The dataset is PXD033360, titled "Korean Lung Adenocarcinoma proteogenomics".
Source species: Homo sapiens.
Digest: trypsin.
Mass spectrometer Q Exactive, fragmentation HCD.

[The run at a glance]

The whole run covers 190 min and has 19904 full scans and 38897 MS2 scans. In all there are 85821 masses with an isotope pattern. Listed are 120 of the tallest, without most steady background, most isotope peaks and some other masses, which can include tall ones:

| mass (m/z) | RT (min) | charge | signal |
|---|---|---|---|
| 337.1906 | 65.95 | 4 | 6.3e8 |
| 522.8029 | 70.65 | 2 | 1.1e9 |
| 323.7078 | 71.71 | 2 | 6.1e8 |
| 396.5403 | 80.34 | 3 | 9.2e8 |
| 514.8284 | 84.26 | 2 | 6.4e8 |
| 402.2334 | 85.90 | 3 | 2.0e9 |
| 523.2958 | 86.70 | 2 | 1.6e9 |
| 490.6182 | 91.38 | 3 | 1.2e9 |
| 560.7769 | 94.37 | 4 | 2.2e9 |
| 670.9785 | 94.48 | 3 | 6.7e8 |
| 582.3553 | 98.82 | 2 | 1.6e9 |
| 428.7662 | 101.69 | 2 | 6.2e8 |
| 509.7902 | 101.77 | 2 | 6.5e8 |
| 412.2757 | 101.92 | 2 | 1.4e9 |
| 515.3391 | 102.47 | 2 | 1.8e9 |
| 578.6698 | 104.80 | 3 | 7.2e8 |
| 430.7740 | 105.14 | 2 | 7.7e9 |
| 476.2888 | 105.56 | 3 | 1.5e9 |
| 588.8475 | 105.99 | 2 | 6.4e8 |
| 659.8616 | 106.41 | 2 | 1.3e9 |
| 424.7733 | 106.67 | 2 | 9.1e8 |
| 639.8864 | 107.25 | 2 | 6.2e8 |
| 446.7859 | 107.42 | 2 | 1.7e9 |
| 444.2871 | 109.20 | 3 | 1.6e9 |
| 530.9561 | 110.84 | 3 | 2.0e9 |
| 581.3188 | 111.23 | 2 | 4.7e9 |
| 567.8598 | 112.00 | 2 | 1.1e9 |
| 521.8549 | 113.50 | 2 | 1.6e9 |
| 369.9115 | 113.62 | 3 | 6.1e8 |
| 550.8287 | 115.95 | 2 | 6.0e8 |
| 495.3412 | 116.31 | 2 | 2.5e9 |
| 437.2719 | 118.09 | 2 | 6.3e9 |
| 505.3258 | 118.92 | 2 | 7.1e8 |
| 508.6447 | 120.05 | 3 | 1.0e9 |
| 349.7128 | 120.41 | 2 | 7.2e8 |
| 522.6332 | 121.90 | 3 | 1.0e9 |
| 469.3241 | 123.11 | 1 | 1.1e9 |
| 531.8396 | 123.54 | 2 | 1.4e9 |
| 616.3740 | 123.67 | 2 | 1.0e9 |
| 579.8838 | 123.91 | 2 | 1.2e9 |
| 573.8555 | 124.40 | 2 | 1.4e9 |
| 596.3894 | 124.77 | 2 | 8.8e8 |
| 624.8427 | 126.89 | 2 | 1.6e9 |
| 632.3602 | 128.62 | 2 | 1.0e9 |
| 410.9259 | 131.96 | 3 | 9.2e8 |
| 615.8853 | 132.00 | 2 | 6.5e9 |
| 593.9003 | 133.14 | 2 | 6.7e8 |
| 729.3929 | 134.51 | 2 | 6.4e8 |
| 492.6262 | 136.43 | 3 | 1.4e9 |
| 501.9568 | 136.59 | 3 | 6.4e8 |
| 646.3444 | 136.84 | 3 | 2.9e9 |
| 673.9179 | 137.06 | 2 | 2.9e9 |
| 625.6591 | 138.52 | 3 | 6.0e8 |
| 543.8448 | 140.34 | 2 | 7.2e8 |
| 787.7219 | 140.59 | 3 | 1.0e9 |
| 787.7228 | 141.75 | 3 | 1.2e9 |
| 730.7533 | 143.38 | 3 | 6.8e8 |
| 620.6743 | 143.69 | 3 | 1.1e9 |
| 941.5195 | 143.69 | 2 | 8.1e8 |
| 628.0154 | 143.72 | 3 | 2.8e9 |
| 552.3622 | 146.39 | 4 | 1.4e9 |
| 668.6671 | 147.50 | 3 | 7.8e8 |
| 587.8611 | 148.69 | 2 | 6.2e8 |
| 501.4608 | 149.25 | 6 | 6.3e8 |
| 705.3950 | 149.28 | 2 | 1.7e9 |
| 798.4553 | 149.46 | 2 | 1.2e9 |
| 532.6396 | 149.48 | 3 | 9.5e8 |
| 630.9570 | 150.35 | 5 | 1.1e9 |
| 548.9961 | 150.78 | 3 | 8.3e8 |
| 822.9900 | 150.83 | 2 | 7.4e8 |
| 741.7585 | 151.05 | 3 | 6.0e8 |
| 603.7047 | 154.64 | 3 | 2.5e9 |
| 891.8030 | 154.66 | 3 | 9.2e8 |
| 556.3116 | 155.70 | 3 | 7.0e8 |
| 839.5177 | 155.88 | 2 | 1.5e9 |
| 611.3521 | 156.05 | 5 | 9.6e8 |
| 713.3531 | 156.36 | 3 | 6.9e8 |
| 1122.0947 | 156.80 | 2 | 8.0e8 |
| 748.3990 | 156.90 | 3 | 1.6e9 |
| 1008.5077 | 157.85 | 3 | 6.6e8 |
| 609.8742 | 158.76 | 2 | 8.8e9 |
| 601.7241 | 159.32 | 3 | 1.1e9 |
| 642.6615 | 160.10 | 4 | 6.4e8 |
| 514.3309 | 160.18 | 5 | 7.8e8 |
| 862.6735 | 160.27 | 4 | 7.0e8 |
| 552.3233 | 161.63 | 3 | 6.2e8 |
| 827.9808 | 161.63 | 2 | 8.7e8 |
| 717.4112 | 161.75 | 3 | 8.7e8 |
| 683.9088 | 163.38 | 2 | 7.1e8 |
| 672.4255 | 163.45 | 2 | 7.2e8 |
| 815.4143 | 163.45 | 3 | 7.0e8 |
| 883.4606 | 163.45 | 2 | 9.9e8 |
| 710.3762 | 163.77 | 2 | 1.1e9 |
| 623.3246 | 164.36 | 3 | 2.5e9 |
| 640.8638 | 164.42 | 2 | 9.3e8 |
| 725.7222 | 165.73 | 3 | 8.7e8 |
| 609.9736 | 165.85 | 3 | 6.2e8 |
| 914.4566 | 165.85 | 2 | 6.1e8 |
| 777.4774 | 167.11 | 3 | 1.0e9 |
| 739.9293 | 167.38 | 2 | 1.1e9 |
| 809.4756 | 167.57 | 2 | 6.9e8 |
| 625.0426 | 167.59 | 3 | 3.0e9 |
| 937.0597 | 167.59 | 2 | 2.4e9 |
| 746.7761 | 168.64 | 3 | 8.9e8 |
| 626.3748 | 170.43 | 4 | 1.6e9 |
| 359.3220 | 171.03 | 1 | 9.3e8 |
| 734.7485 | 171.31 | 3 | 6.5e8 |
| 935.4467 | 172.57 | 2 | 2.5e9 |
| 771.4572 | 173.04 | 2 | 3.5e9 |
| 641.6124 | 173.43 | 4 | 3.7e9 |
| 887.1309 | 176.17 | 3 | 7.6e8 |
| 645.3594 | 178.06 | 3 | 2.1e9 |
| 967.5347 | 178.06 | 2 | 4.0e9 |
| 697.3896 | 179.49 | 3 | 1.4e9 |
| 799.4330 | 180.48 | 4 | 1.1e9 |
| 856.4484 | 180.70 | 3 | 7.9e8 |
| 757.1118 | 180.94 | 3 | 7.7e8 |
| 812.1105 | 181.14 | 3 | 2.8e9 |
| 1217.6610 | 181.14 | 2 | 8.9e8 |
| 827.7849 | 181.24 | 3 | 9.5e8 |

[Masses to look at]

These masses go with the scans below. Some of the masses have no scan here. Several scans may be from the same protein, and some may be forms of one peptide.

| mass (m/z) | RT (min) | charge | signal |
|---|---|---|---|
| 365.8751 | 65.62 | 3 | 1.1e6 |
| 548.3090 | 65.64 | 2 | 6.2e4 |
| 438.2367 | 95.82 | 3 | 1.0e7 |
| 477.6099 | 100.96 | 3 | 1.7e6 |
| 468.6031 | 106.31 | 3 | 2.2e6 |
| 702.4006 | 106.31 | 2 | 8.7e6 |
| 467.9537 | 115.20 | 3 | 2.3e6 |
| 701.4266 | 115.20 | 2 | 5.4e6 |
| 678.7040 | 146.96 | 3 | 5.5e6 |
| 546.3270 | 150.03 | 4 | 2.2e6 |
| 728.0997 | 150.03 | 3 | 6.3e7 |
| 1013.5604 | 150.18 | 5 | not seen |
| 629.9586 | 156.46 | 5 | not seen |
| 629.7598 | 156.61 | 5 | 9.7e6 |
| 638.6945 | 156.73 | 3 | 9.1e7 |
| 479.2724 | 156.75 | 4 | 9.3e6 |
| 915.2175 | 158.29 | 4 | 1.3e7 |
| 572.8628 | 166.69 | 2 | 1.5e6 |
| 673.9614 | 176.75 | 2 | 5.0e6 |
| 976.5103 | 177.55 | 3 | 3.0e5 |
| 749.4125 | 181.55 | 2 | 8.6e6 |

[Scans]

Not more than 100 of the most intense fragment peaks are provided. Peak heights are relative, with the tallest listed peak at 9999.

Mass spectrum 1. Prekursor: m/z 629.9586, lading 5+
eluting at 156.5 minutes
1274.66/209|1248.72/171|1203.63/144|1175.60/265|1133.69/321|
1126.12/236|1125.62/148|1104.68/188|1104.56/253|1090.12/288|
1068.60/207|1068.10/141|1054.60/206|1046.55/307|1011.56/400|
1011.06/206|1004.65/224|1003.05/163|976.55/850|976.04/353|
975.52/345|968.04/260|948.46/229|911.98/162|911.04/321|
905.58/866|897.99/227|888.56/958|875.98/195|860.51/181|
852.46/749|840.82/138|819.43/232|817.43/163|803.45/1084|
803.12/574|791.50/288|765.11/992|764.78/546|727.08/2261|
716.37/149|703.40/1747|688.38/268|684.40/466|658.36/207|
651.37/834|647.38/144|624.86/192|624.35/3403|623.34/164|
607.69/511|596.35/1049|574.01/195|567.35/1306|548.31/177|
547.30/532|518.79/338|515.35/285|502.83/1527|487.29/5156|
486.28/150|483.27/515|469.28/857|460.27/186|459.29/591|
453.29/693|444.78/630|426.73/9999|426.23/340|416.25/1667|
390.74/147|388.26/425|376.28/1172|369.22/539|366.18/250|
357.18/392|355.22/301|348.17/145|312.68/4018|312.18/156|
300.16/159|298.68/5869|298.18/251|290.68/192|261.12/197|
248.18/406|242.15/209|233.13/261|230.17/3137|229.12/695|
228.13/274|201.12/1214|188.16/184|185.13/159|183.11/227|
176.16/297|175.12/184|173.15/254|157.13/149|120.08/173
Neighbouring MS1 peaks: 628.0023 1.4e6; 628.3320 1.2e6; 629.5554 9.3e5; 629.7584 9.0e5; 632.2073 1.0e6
Rank 1: (tmt)-WAHLDIAGVMTNK(tmt)DEVPYLRK(tmt) selected as M+2
Chance of being right: 99%
Fragment matches: internal IA-CO 157.13 | internal IA 185.13 | internal LD-CO 201.12 | internal AGV 228.13 | internal LD 229.12 | whole tag 230.17 | internal PY-CO 233.13 | internal IAG 242.15 | internal PY 261.12 | internal DIA 300.16 | b3++ 312.68 | internal DIAG 357.18 | internal HLD 366.18 | b4++ 369.22 | y1+ 376.28 | a1+ 388.26 | b1+ 416.25 | b5++ 426.73 | y5-NH3++ 444.78 | y5++ 453.29 | a2+ 459.29 | b2-H2O+ 469.28 | b6++ 483.27 | b2+ 487.29 | y6++ 502.83 | y2-NH3+ 515.35 | b7++ 518.79 | b8++ 547.30 | y7++ 567.35 | y10+++ 574.01 | a3+ 596.35 | y11+++ 607.69 | b3+ 624.35 | y8++ 624.86 | y12+++ 651.37 | y13+++ 684.40 | internal TNK(tmt)D 688.38 | y14+++ 703.40 | internal NK(tmt)DE 716.37 | y15+++ 727.08 | y16+++ 764.78 | y16+++ iso1 765.11 | y4-NH3+ 791.50 | y17+++ 803.12 | y17+++ iso1 803.45 | y18+++ 840.82 | b5+ 852.46 | y10++ 860.51 | y5-NH3+ 888.56 | y5+ 905.58 | y11++ 911.04 | y12-NH3++ 968.04 | y12++ 976.55 | y6+ 1004.65 | y14++ 1054.60 | y15++ 1090.12 | y7+ 1133.69 | y8+ 1248.72

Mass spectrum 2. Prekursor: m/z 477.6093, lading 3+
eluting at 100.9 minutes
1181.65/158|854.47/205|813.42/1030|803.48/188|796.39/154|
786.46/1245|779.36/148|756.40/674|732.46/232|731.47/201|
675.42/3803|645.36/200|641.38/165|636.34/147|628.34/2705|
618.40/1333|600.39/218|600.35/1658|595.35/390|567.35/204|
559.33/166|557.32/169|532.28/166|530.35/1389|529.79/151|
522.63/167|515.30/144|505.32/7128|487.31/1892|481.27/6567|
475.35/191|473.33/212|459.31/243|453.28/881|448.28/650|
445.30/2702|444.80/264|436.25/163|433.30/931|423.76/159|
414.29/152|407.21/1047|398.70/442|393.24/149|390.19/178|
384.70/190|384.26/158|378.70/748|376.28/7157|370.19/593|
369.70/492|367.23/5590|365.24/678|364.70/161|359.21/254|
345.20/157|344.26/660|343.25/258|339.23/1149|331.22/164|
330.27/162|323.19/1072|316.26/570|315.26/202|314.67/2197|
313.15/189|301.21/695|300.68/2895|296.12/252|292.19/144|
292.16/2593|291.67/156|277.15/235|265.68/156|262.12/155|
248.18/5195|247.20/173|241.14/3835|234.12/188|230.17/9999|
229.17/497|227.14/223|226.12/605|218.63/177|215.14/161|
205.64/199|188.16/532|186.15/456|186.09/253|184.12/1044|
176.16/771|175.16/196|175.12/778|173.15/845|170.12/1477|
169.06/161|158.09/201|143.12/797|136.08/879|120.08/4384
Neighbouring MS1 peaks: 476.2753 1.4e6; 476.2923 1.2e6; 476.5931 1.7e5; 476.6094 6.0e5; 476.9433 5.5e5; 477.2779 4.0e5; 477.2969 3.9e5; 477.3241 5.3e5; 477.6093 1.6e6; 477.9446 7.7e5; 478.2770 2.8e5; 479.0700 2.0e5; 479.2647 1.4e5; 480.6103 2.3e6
Rank 1: (tmt)-HNFQGIEK(tmt)
Chance of being right: 99%
Fragment matches: F immonium 120.08 | internal QG-CO 158.09 | b1++ 184.12 | internal QG 186.09 | whole tag 230.17 | internal NF-CO 234.12 | b2++ 241.14 | internal NF 262.12 | b3++ 314.67 | a1+ 339.23 | b1+ 367.23 | b4-H2O++ 369.70 | b4-NH3++ 370.19 | y1+ 376.28 | b4++ 378.70 | y5-H2O++ 393.24 | b5-NH3++ 398.70 | b5++ 407.21 | a2+ 453.28 | b2+ 481.27 | y2-H2O+ 487.31 | y2+ 505.32 | a3+ 600.35 | y3-H2O+ 600.39 | y3+ 618.40 | b3+ 628.34 | y4+ 675.42 | b4+ 756.40 | y5-NH3+ 786.46 | b5-NH3+ 796.39 | y5+ 803.48 | b5+ 813.42

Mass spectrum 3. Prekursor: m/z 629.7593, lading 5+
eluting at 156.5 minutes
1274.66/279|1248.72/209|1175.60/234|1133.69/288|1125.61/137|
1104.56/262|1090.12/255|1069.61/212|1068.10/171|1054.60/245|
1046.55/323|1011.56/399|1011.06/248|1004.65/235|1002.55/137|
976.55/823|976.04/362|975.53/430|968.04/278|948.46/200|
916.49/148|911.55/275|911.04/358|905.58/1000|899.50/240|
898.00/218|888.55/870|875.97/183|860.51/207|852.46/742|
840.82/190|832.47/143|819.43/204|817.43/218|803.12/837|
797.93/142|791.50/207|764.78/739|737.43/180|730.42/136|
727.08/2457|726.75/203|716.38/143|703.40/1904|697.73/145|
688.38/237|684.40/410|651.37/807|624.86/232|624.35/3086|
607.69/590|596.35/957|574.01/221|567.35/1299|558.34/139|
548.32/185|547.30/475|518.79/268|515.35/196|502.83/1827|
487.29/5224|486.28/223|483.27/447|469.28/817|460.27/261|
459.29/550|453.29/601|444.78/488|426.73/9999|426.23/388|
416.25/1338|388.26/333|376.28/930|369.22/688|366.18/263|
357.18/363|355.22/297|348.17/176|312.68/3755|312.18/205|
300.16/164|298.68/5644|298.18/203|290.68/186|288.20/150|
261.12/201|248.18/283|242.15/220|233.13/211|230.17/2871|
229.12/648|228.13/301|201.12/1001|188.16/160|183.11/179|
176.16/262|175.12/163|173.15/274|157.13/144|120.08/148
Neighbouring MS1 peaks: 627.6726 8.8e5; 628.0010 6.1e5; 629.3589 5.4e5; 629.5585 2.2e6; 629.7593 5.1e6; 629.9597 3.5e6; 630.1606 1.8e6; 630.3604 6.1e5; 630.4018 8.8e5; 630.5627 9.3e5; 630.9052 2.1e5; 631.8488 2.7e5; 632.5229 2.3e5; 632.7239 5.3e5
Rank 1: (tmt)-WAHLDIAGVMTNK(tmt)DEVPYLRK(tmt) selected as M+1
Chance of being right: 99%
Fragment matches: internal LD-CO 201.12 | internal AGV 228.13 | internal LD 229.12 | whole tag 230.17 | internal PY-CO 233.13 | internal IAG 242.15 | internal PY 261.12 | internal DIA 300.16 | b3++ 312.68 | internal DIAG 357.18 | internal HLD 366.18 | b4++ 369.22 | y1+ 376.28 | a1+ 388.26 | b1+ 416.25 | b5++ 426.73 | y5-NH3++ 444.78 | y5++ 453.29 | a2+ 459.29 | b2-H2O+ 469.28 | b6++ 483.27 | b2+ 487.29 | y6++ 502.83 | y2-NH3+ 515.35 | b7++ 518.79 | b8++ 547.30 | y7-H2O++ 558.34 | y7++ 567.35 | y10+++ 574.01 | a3+ 596.35 | y11+++ 607.69 | b3+ 624.35 | y8++ 624.86 | y12+++ 651.37 | y13+++ 684.40 | internal TNK(tmt)D 688.38 | y14+++ 703.40 | internal NK(tmt)DE 716.38 | y15+++ 727.08 | b4+ 737.43 | y16+++ 764.78 | y4-NH3+ 791.50 | y17+++ 803.12 | y18+++ 840.82 | b5+ 852.46 | y10++ 860.51 | y5-NH3+ 888.55 | y5+ 905.58 | y11++ 911.04 | y12-NH3++ 968.04 | y12++ 976.55 | y6+ 1004.65 | y14++ 1054.60 | y15++ 1090.12 | y7+ 1133.69 | y8+ 1248.72

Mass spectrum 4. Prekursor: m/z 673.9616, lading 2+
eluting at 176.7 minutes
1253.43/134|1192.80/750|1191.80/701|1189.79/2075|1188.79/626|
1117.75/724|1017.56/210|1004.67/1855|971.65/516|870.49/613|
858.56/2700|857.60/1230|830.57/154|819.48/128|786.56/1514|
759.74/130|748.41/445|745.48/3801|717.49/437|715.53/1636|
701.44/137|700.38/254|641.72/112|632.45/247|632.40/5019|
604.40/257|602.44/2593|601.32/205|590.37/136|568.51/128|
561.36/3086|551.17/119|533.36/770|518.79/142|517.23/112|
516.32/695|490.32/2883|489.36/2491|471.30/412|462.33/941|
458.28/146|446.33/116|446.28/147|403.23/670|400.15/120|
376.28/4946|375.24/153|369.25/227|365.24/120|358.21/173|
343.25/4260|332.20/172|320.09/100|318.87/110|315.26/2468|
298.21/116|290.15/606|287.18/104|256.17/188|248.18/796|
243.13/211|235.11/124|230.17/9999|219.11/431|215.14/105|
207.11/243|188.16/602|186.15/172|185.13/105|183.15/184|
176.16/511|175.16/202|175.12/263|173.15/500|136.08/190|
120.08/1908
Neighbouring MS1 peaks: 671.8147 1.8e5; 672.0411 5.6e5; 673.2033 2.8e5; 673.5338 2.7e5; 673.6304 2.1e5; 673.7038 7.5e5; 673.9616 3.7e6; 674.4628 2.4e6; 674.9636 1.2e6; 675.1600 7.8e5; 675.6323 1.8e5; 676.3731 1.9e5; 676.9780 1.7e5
Rank 1: (tmt)-LFAALLIK(tmt)
Chance of being right: 99%
Fragment matches: F immonium 120.08 | internal AL 185.13 | internal FA 219.11 | whole tag 230.17 | internal AAL 256.17 | internal FAA 290.15 | internal ALL 298.21 | a1+ 315.26 | b1+ 343.25 | internal AALL 369.25 | y1+ 376.28 | internal FAAL 403.23 | a2+ 462.33 | y2+ 489.36 | b2+ 490.32 | a3+ 533.36 | b3+ 561.36 | y3+ 602.44 | a4+ 604.40 | b4+ 632.40 | y4+ 715.53 | a5+ 717.49 | b5+ 745.48 | y5+ 786.56 | a6+ 830.57 | y6+ 857.60 | b6+ 858.56 | b7+ 971.65 | y7+ 1004.67

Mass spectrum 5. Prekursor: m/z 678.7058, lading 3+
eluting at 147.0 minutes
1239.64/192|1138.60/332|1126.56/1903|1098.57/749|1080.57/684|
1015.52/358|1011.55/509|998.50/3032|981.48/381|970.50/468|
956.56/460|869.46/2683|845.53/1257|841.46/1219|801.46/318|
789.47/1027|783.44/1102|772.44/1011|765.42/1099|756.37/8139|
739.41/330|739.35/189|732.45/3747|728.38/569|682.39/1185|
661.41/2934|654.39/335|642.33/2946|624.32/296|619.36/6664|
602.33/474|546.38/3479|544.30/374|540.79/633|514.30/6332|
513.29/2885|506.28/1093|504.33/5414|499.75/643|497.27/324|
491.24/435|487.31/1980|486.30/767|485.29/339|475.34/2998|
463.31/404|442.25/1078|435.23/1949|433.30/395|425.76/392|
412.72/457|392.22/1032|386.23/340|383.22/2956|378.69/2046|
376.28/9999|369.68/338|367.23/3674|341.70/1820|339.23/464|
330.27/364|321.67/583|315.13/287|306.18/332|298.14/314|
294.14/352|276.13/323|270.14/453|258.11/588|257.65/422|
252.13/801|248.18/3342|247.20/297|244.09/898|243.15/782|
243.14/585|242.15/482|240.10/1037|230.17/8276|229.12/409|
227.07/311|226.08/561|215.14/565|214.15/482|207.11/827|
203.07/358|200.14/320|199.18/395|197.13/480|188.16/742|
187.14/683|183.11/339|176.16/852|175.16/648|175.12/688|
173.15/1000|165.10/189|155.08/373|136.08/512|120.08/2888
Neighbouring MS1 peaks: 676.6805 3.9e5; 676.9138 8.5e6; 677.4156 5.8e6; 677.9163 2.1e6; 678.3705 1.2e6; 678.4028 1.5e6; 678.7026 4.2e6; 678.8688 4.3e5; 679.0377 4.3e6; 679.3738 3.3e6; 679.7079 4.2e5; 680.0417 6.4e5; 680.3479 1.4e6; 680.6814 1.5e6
Rank 1: (tmt)-HFPATIDSFQDAVK(tmt)
Chance of being right: 99%
Fragment matches: F immonium 120.08 | whole tag 230.17 | internal PAT-H2O 252.13 | b2++ 257.65 | internal PAT 270.14 | b3++ 306.18 | internal QDA 315.13 | a1+ 339.23 | b4++ 341.70 | b1+ 367.23 | y1+ 376.28 | b5-H2O++ 383.22 | y5-H2O++ 386.23 | b5++ 392.22 | y2+ 475.34 | b7-H2O++ 497.27 | b7++ 506.28 | b2+ 514.30 | b8-H2O++ 540.79 | y3+ 546.38 | a4+ 654.39 | y4+ 661.41 | b4+ 682.39 | b5-H2O+ 765.42 | y5-NH3+ 772.44 | b5+ 783.44 | y5+ 789.47 | b7+ 1011.55 | b8-H2O+ 1080.57 | b8+ 1098.57 | y8+ 1138.60

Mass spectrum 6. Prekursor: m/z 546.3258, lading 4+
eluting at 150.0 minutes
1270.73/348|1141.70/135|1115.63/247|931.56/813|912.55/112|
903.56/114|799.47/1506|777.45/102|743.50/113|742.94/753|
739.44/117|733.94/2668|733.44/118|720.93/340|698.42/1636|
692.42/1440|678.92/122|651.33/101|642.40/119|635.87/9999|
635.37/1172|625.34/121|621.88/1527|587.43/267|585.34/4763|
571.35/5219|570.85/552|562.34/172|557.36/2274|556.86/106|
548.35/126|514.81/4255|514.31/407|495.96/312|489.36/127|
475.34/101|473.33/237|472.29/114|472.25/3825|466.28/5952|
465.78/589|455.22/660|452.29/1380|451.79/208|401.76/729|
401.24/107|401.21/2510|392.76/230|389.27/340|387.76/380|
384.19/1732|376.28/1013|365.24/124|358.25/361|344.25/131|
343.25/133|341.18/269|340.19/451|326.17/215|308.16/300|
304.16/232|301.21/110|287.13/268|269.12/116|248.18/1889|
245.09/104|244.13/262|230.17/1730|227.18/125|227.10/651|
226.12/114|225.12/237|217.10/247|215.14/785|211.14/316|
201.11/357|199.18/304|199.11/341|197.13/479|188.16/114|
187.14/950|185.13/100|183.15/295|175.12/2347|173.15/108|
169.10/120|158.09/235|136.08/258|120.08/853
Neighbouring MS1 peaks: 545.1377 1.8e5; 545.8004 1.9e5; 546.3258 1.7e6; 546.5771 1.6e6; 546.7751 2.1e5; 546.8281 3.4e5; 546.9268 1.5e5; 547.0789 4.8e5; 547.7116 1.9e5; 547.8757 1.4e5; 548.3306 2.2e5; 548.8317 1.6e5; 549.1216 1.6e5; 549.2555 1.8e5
Rank 1: (tmt)-K(tmt)QSEPLEITLLAPER
Chance of being right: 99%
Fragment matches: y1-NH3+ 158.09 | internal AP 169.10 | y1+ 175.12 | internal PL-CO 183.15 | internal LA 185.13 | internal IT-CO 187.14 | internal IT-H2O 197.13 | internal EP-CO 199.11 | internal LL-CO 199.18 | y3++ 201.11 | internal PL 211.14 | internal IT 215.14 | internal EP 227.10 | internal LL 227.18 | whole tag 230.17 | y2-NH3+ 287.13 | y2+ 304.16 | internal EPL 340.19 | b2++ 358.25 | y3-NH3+ 384.19 | b3-H2O++ 392.76 | y3+ 401.21 | b3++ 401.76 | y4-NH3+ 455.22 | b4++ 466.28 | y4+ 472.25 | b5++ 514.81 | b6++ 571.35 | y5+ 585.34 | b1+ 587.43 | b7++ 635.87 | b8++ 692.42 | y6+ 698.42 | b9-H2O++ 733.94 | b9++ 742.94 | y7+ 799.47 | a4+ 903.56 | y8+ 912.55 | b4+ 931.56 | b6+ 1141.70 | b7+ 1270.73

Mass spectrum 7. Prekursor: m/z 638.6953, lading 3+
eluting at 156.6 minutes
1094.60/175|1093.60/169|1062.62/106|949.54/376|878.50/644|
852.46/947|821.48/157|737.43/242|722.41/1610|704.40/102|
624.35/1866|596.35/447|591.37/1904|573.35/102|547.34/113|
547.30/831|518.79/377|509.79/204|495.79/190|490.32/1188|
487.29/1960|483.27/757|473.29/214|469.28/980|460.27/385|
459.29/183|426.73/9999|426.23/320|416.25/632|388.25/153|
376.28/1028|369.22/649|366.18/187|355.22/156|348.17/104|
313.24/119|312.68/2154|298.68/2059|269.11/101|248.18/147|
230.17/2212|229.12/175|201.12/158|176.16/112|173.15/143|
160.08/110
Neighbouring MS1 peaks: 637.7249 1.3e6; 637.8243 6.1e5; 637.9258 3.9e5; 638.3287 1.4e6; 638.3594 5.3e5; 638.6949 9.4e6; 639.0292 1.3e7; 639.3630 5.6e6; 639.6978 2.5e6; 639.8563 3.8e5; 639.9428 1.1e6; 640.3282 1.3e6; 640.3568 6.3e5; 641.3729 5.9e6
Rank 1: (tmt)-WAHLDIAGVMTNK(tmt)
Chance of being right: 99%
Fragment matches: internal LD-CO 201.12 | internal LD 229.12 | whole tag 230.17 | b3++ 312.68 | internal HLD 366.18 | b4++ 369.22 | y1+ 376.28 | a1+ 388.25 | b1+ 416.25 | b5++ 426.73 | a2+ 459.29 | b2-H2O+ 469.28 | y2-NH3+ 473.29 | b6++ 483.27 | b2+ 487.29 | y2+ 490.32 | b7-H2O++ 509.79 | b7++ 518.79 | b8++ 547.30 | y3-H2O+ 573.35 | y3+ 591.37 | a3+ 596.35 | b3+ 624.35 | y4-H2O+ 704.40 | y4+ 722.41 | b4+ 737.43 | y5+ 821.48 | b5+ 852.46 | y6+ 878.50 | y7+ 949.54 | y8+ 1062.62 | b8+ 1093.60 | b8+ iso1 1094.60

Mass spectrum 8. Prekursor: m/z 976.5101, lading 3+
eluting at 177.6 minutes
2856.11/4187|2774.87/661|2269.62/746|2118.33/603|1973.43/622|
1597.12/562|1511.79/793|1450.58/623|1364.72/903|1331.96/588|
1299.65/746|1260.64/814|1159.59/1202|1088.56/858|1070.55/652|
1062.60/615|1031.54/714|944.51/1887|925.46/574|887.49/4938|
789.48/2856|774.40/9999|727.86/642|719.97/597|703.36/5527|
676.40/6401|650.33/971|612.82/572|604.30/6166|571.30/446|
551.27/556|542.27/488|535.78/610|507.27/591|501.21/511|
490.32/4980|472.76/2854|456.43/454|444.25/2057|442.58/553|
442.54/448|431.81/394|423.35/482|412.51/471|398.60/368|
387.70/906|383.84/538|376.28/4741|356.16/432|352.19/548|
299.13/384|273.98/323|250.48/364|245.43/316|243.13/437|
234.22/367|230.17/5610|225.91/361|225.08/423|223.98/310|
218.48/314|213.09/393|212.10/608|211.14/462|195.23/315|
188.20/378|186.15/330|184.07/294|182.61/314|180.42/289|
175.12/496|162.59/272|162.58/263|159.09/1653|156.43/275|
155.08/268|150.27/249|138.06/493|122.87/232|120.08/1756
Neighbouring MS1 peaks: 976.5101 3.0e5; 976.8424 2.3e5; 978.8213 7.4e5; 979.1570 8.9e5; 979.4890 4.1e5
Rank 1: (tmt)-GAMDVALGSGATGVFTNSSWLWNK(tmt)
Chance of being right: 99%
Fragment matches: F immonium 120.08 | W immonium 159.09 | whole tag 230.17 | y1+ 376.28 | y2+ 490.32 | b4+ 604.30 | y3+ 676.40 | b5+ 703.36 | b6+ 774.40 | y4+ 789.48 | b7+ 887.49 | b8+ 944.51 | b9+ 1031.54 | y6+ 1062.60 | b10-H2O+ 1070.55 | b10+ 1088.56 | b13-H2O+ 1299.65 | y9+ 1364.72 | y10+ 1511.79

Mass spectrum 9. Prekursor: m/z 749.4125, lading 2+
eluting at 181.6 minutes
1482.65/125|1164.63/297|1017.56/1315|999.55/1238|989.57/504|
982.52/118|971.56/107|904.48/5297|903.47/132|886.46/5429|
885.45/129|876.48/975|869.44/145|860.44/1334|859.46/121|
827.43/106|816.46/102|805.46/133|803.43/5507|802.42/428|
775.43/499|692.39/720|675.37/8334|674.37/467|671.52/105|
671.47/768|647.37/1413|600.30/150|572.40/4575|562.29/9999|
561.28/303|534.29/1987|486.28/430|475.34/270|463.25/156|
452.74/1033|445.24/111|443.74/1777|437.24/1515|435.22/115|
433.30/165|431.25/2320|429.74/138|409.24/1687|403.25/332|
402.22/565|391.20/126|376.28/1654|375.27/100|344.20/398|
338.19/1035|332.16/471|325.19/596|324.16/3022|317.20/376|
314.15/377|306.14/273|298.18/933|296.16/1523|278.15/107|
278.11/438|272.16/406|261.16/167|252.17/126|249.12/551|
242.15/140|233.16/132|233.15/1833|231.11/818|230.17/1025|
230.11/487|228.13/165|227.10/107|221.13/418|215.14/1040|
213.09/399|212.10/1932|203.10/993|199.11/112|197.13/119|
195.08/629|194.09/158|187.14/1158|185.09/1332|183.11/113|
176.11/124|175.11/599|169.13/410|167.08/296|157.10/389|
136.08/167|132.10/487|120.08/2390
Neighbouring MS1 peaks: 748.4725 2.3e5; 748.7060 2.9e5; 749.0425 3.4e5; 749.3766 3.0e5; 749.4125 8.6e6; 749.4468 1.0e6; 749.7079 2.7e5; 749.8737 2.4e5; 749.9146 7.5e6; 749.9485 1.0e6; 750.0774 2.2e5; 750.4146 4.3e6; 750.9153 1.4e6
Rank 1: (tmt)-SNMIQTIFTTI
Chance of being right: 99%
Fragment matches: F immonium 120.08 | y1+ 132.10 | internal TT-CO 175.11 | internal TT-H2O 185.09 | internal TT 203.10 | internal QT-H2O 212.10 | y2-H2O+ 215.14 | internal FT-CO 221.13 | internal QT 230.11 | whole tag 230.17 | internal FT-H2O 231.11 | y2+ 233.15 | internal IF-CO 233.16 | internal IQ 242.15 | internal FT 249.12 | internal IF 261.16 | b1+ 317.20 | a2+ 403.25 | b2+ 431.25 | y4-H2O+ 463.25 | a3+ 534.29 | b3+ 562.29 | a4+ 647.37 | b4+ 675.37 | a5+ 775.43 | b5+ 803.43 | a6+ 876.48 | b6-H2O+ 886.46 | b6+ 904.48 | a7+ 989.57 | b7-H2O+ 999.55 | b7+ 1017.56 | b8+ 1164.63

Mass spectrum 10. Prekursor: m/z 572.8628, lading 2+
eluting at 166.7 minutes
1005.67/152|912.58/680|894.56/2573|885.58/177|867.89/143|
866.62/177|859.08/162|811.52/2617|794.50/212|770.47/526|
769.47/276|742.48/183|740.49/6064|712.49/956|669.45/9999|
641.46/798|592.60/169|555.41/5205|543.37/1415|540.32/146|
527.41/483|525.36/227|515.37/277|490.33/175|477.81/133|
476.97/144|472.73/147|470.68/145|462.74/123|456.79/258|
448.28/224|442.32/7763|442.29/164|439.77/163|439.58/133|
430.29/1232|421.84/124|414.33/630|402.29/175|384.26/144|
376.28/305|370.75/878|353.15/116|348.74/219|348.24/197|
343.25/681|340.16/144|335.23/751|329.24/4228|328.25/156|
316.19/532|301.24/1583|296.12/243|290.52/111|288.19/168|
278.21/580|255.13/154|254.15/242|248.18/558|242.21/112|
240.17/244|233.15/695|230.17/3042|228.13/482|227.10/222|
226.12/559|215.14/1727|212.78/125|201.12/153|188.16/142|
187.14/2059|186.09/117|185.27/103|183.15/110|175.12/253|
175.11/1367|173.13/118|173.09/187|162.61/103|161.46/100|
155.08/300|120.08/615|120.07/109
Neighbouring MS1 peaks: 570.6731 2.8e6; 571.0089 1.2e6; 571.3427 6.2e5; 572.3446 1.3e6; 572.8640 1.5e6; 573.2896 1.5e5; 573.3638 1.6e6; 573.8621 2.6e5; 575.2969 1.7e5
Rank 1: (tmt)-VILNAATLT
Chance of being right: 99%
Fragment matches: y1+ 120.07 | internal AT-H2O 155.08 | internal AT 173.09 | internal NA 186.09 | y2-H2O+ 215.14 | internal LN 228.13 | whole tag 230.17 | y2+ 233.15 | a1+ 301.24 | y3-H2O+ 316.19 | b1+ 329.24 | a2+ 414.33 | b2+ 442.32 | a3+ 527.41 | b3+ 555.41 | a4+ 641.46 | b4+ 669.45 | a5+ 712.49 | b5+ 740.49 | b6-NH3+ 794.50 | b6+ 811.52 | b7-H2O+ 894.56 | b7+ 912.58

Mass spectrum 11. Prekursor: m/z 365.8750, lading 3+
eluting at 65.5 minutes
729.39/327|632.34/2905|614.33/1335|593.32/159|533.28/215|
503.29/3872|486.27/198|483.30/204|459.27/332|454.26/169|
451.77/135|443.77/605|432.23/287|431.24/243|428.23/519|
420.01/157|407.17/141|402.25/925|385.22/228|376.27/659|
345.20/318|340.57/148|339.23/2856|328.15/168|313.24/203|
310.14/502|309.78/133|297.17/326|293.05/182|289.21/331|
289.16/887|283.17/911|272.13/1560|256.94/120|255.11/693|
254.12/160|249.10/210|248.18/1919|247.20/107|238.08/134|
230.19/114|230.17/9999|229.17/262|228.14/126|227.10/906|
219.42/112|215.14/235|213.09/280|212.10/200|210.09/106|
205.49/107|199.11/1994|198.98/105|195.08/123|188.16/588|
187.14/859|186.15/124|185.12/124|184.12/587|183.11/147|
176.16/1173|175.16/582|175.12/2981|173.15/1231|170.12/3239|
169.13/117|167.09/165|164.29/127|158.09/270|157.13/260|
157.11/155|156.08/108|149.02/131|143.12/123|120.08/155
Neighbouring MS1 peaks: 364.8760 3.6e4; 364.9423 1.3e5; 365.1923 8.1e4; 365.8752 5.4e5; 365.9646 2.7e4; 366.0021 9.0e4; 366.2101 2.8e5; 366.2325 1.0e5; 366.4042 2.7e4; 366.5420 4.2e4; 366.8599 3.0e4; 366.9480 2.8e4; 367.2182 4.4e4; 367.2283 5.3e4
Rank 1: (tmt)-HPETINR
Chance of being right: 99%
Fragment matches: y1-H2O+ 157.11 | y1-NH3+ 158.09 | y1+ 175.12 | b1++ 184.12 | whole tag 230.17 | y2-NH3+ 272.13 | y2+ 289.16 | b3++ 297.17 | internal PET-H2O 310.14 | internal PET 328.15 | a1+ 339.23 | y3-NH3+ 385.22 | y3+ 402.25 | y4-NH3+ 486.27 | y4+ 503.29 | b3+ 593.32 | y5-H2O+ 614.33 | y5+ 632.34 | y6+ 729.39

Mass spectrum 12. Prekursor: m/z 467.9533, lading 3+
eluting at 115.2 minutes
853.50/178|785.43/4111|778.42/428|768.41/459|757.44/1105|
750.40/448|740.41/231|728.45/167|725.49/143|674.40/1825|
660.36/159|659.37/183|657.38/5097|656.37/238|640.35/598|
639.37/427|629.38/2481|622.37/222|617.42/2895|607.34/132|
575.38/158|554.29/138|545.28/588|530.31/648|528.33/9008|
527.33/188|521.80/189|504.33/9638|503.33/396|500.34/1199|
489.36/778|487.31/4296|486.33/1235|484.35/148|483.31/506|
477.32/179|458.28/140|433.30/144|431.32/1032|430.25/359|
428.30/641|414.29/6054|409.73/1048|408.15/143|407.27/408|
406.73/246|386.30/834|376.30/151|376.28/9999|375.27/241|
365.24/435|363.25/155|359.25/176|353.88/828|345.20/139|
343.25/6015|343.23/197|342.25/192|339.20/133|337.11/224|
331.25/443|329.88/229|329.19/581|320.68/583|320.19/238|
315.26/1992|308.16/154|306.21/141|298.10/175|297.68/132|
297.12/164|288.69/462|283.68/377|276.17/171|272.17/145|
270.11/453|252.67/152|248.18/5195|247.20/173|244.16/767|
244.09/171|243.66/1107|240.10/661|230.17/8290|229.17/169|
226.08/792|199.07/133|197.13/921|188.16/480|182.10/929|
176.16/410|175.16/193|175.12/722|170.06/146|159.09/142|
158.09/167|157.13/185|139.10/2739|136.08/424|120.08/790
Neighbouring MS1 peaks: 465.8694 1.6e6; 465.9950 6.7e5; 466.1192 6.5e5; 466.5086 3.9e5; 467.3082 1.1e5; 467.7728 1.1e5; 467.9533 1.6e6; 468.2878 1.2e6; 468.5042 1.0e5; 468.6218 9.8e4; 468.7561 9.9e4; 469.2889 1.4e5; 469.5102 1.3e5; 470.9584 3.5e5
Rank 1: (tmt)-LANEQIQK(tmt)
Chance of being right: 99%
Fragment matches: internal NE-H2O 226.08 | whole tag 230.17 | internal NE 244.09 | y2-NH3++ 244.16 | y2++ 252.67 | a1+ 315.26 | b1+ 343.25 | y1-NH3+ 359.25 | y1+ 376.28 | a2+ 386.30 | b2+ 414.29 | y2-H2O+ 486.33 | y2-NH3+ 487.31 | a3+ 500.34 | y2+ 504.33 | b3+ 528.33 | y3+ 617.42 | a4+ 629.38 | b4-H2O+ 639.37 | b4-NH3+ 640.35 | b4+ 657.38 | y4-NH3+ 728.45 | a5+ 757.44 | b5-NH3+ 768.41 | b5+ 785.43

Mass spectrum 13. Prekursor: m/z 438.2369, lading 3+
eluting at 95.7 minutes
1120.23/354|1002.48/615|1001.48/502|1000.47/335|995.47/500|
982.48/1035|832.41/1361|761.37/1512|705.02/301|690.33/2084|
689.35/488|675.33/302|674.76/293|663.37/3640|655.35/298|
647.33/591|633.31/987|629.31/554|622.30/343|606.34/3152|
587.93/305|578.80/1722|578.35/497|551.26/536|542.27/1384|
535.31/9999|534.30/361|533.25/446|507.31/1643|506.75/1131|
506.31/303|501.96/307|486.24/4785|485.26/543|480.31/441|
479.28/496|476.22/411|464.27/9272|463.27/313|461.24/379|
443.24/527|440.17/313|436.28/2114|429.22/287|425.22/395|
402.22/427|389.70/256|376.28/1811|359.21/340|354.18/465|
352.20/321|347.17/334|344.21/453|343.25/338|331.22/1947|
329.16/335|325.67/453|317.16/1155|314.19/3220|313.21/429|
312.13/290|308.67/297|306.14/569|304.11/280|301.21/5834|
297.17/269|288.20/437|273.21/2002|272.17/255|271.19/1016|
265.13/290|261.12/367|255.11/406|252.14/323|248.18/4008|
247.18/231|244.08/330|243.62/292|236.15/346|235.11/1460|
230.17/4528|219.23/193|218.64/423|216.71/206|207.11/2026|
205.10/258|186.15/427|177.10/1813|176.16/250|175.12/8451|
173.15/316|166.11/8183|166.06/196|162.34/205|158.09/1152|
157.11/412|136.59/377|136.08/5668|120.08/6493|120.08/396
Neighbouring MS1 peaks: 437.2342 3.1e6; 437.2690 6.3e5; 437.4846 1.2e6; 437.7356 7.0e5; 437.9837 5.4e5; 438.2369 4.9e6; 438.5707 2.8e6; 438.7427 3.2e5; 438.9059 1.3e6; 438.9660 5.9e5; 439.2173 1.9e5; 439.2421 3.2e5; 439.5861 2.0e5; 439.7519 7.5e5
Rank 1: (tmt)-AYAAGFGDRR
Chance of being right: 99%
Fragment matches: F immonium 120.08 | Y immonium 136.08 | y1-H2O+ 157.11 | y1-NH3+ 158.09 | y2++ 166.11 | y1+ 175.12 | internal GF-CO 177.10 | internal GF 205.10 | internal YA-CO 207.11 | whole tag 230.17 | internal YA 235.11 | y4-NH3++ 243.62 | y4++ 252.14 | a1+ 273.21 | b1+ 301.21 | internal YAA 306.14 | y2-H2O+ 313.21 | y2-NH3+ 314.19 | y5-NH3++ 317.16 | y5++ 325.67 | internal GDR 329.16 | y2+ 331.22 | y6++ 354.18 | y7++ 389.70 | y8++ 425.22 | y3-NH3+ 429.22 | a2+ 436.28 | b2+ 464.27 | internal FGDR 476.22 | y4-H2O+ 485.26 | y4-NH3+ 486.24 | y9++ 506.75 | a3+ 507.31 | b3+ 535.31 | a4+ 578.35 | b4+ 606.34 | y5-NH3+ 633.31 | b5+ 663.37 | y6-H2O+ 689.35 | y6-NH3+ 690.33 | y7-NH3+ 761.37 | y8-NH3+ 832.41 | b8+ 982.48 | y9-NH3+ 995.47

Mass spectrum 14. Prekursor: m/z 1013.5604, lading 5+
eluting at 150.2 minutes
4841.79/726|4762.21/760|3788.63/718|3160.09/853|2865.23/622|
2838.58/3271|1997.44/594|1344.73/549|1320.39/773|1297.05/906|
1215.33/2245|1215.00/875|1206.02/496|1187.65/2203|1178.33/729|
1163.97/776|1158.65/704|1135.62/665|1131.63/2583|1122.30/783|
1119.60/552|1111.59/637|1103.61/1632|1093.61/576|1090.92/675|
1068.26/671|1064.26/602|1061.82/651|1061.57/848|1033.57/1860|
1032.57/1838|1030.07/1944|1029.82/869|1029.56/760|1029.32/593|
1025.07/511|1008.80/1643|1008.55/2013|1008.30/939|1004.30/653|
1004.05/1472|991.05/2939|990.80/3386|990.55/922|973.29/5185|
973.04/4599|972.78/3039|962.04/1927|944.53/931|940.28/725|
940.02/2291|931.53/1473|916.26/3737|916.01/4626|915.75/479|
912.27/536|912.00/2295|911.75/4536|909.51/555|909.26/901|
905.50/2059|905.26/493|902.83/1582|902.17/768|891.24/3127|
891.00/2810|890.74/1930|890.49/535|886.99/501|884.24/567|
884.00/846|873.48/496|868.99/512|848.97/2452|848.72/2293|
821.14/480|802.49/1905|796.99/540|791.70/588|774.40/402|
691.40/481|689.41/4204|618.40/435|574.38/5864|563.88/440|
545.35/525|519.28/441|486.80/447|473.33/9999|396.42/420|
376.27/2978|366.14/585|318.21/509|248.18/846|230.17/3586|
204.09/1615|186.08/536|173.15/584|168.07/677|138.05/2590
Rank 1: (tmt)-TTLTGLRPGTEYGIGVSAVK(tmt)EDK(tmt)ESNPATINAATELDTPK(tmt) selected as M+2
Chance of being right: 55%
Competing matches: (tmt)-TTLTGLRPGTEYGIGVSAVK(tmt)EDK(tmt)ESN(deam)PATINAATELDTPK(tmt) selected as M+1 20%; (tmt)-TTLTGLRPGTEYGIGVSAVK(tmt)EDK(tmt)ESNPATIN(deam)AATELDTPK(tmt) selected as M+1 15%
Either deamidation, or the instrument picked a heavier isotope.
Fragment matches for the leading candidate: whole tag 230.17 | y1+ 376.27 | y2+ 473.33 | b7++ 486.80 | b3+ 545.35 | y3+ 574.38 | y4+ 689.41 | y5+ 802.49 | b22+++ 902.17 | y6+ 931.53 | y7+ 1032.57 | y7+ iso1 1033.57 | b24+++ 1064.26 | y8+ 1103.61 | b32+++ 1320.39

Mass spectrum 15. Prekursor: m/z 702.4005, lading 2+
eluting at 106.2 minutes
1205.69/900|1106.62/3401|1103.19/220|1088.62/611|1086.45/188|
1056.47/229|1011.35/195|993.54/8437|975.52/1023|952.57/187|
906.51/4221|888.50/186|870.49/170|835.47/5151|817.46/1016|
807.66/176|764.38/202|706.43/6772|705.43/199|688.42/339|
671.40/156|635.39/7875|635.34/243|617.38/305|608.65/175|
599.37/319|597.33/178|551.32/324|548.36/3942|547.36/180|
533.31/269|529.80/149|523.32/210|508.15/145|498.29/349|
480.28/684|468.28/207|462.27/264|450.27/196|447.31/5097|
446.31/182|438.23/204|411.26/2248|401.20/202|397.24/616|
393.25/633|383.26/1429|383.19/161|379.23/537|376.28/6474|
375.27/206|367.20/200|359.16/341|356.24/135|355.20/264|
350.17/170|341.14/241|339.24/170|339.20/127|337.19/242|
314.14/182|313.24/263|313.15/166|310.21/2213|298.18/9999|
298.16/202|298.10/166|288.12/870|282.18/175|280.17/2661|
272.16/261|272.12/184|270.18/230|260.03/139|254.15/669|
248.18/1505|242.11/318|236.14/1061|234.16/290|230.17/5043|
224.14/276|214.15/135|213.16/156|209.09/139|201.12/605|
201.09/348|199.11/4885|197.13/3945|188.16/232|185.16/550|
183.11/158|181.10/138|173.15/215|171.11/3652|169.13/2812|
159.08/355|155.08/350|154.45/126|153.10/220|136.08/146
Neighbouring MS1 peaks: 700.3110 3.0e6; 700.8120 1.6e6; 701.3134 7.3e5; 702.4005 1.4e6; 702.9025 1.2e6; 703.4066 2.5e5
Rank 1: TPVLSAEASTAK(tmt)
Chance of being right: 99%
Fragment matches: internal SA 159.08 | internal PV-CO 169.13 | a2+ 171.11 | b2-H2O+ 181.10 | internal LS-H2O 183.11 | internal VL-CO 185.16 | internal PV 197.13 | b2+ 199.11 | internal AE 201.09 | internal LS 201.12 | internal VL 213.16 | whole tag 230.17 | internal LSA-H2O 254.15 | a3+ 270.18 | internal AEA 272.12 | internal LSA 272.16 | b3-H2O+ 280.17 | internal SAE 288.12 | b3+ 298.18 | internal PVL 310.21 | internal SAEA 359.16 | y1+ 376.28 | a4+ 383.26 | b4-H2O+ 393.25 | internal PVLS 397.24 | internal LSAE 401.20 | b4+ 411.26 | y2+ 447.31 | internal PVLSA 468.28 | b5-H2O+ 480.28 | b5+ 498.29 | y3+ 548.36 | b6-H2O+ 551.32 | internal PVLSAE 597.33 | y4-H2O+ 617.38 | y4+ 635.39 | y5-H2O+ 688.42 | y5+ 706.43 | y6-H2O+ 817.46 | y6+ 835.47 | y7-H2O+ 888.50 | y7+ 906.51 | y8-H2O+ 975.52 | y8+ 993.54 | y9-H2O+ 1088.62 | y9+ 1106.62 | y10+ 1205.69

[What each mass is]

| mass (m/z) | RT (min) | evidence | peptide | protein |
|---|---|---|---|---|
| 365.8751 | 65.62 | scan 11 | (tmt)-HPETINR | ARFGEF1 |
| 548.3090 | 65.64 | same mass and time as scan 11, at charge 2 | (tmt)-HPETINR | ARFGEF1 |
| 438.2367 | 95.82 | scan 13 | (tmt)-AYAAGFGDRR | TNC |
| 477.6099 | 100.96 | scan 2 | (tmt)-HNFQGIEK(tmt) | EXOC2 |
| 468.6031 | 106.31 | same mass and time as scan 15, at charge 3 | TPVLSAEASTAK(tmt) | TNC |
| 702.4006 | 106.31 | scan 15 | TPVLSAEASTAK(tmt) | TNC |
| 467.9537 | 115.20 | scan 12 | (tmt)-LANEQIQK(tmt) | ANTXR2 |
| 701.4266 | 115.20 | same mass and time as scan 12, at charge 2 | (tmt)-LANEQIQK(tmt) | ANTXR2 |
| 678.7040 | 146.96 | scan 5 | (tmt)-HFPATIDSFQDAVK(tmt) | ARFGEF1 |
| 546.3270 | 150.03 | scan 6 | (tmt)-K(tmt)QSEPLEITLLAPER | TNC |
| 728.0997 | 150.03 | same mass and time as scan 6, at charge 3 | (tmt)-K(tmt)QSEPLEITLLAPER | TNC |
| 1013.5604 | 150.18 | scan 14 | (tmt)-TTLTGLRPGTEYGIGVSAVK(tmt)EDK(tmt)ESNPATINAATELDTPK(tmt) selected as M+2 (uncertain) | TNC |
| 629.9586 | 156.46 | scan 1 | (tmt)-WAHLDIAGVMTNK(tmt)DEVPYLRK(tmt) selected as M+2 | LAP3 |
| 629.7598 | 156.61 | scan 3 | (tmt)-WAHLDIAGVMTNK(tmt)DEVPYLRK(tmt) selected as M+1 | LAP3 |
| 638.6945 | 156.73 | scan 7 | (tmt)-WAHLDIAGVMTNK(tmt) | LAP3 |
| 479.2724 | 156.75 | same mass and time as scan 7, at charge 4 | (tmt)-WAHLDIAGVMTNK(tmt) | LAP3 |
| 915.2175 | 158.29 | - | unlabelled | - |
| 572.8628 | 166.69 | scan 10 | (tmt)-VILNAATLT | LAP3 |
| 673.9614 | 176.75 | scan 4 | (tmt)-LFAALLIK(tmt) | ARFGEF1 |
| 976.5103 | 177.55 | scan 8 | (tmt)-GAMDVALGSGATGVFTNSSWLWNK(tmt) | LAP3 |
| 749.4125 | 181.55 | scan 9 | (tmt)-SNMIQTIFTTI | TNC |

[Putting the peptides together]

- Scans 1, 3, 7, 8 and 10: 4 peptides of Cytosol aminopeptidase (LAP3, P28838). These scans cover residues 385-417 and 477-497 of its 519 residues.
- Scans 4, 5 and 11: 3 peptides of Brefeldin A-inhibited guanine nucleotide-exchange protein 1 (ARFGEF1, Q9Y6D6). These scans cover residues 655-661, 1312-1325 and 1613-1620 of its 1849 residues.
- Scans 6, 9, 13, 14 and 15: 5 peptides of Tenascin (TNC, P24821). These scans cover residues 950-989, 1426-1437, 1659-1673, 1964-1974 and 2042-2051 of its 2201 residues.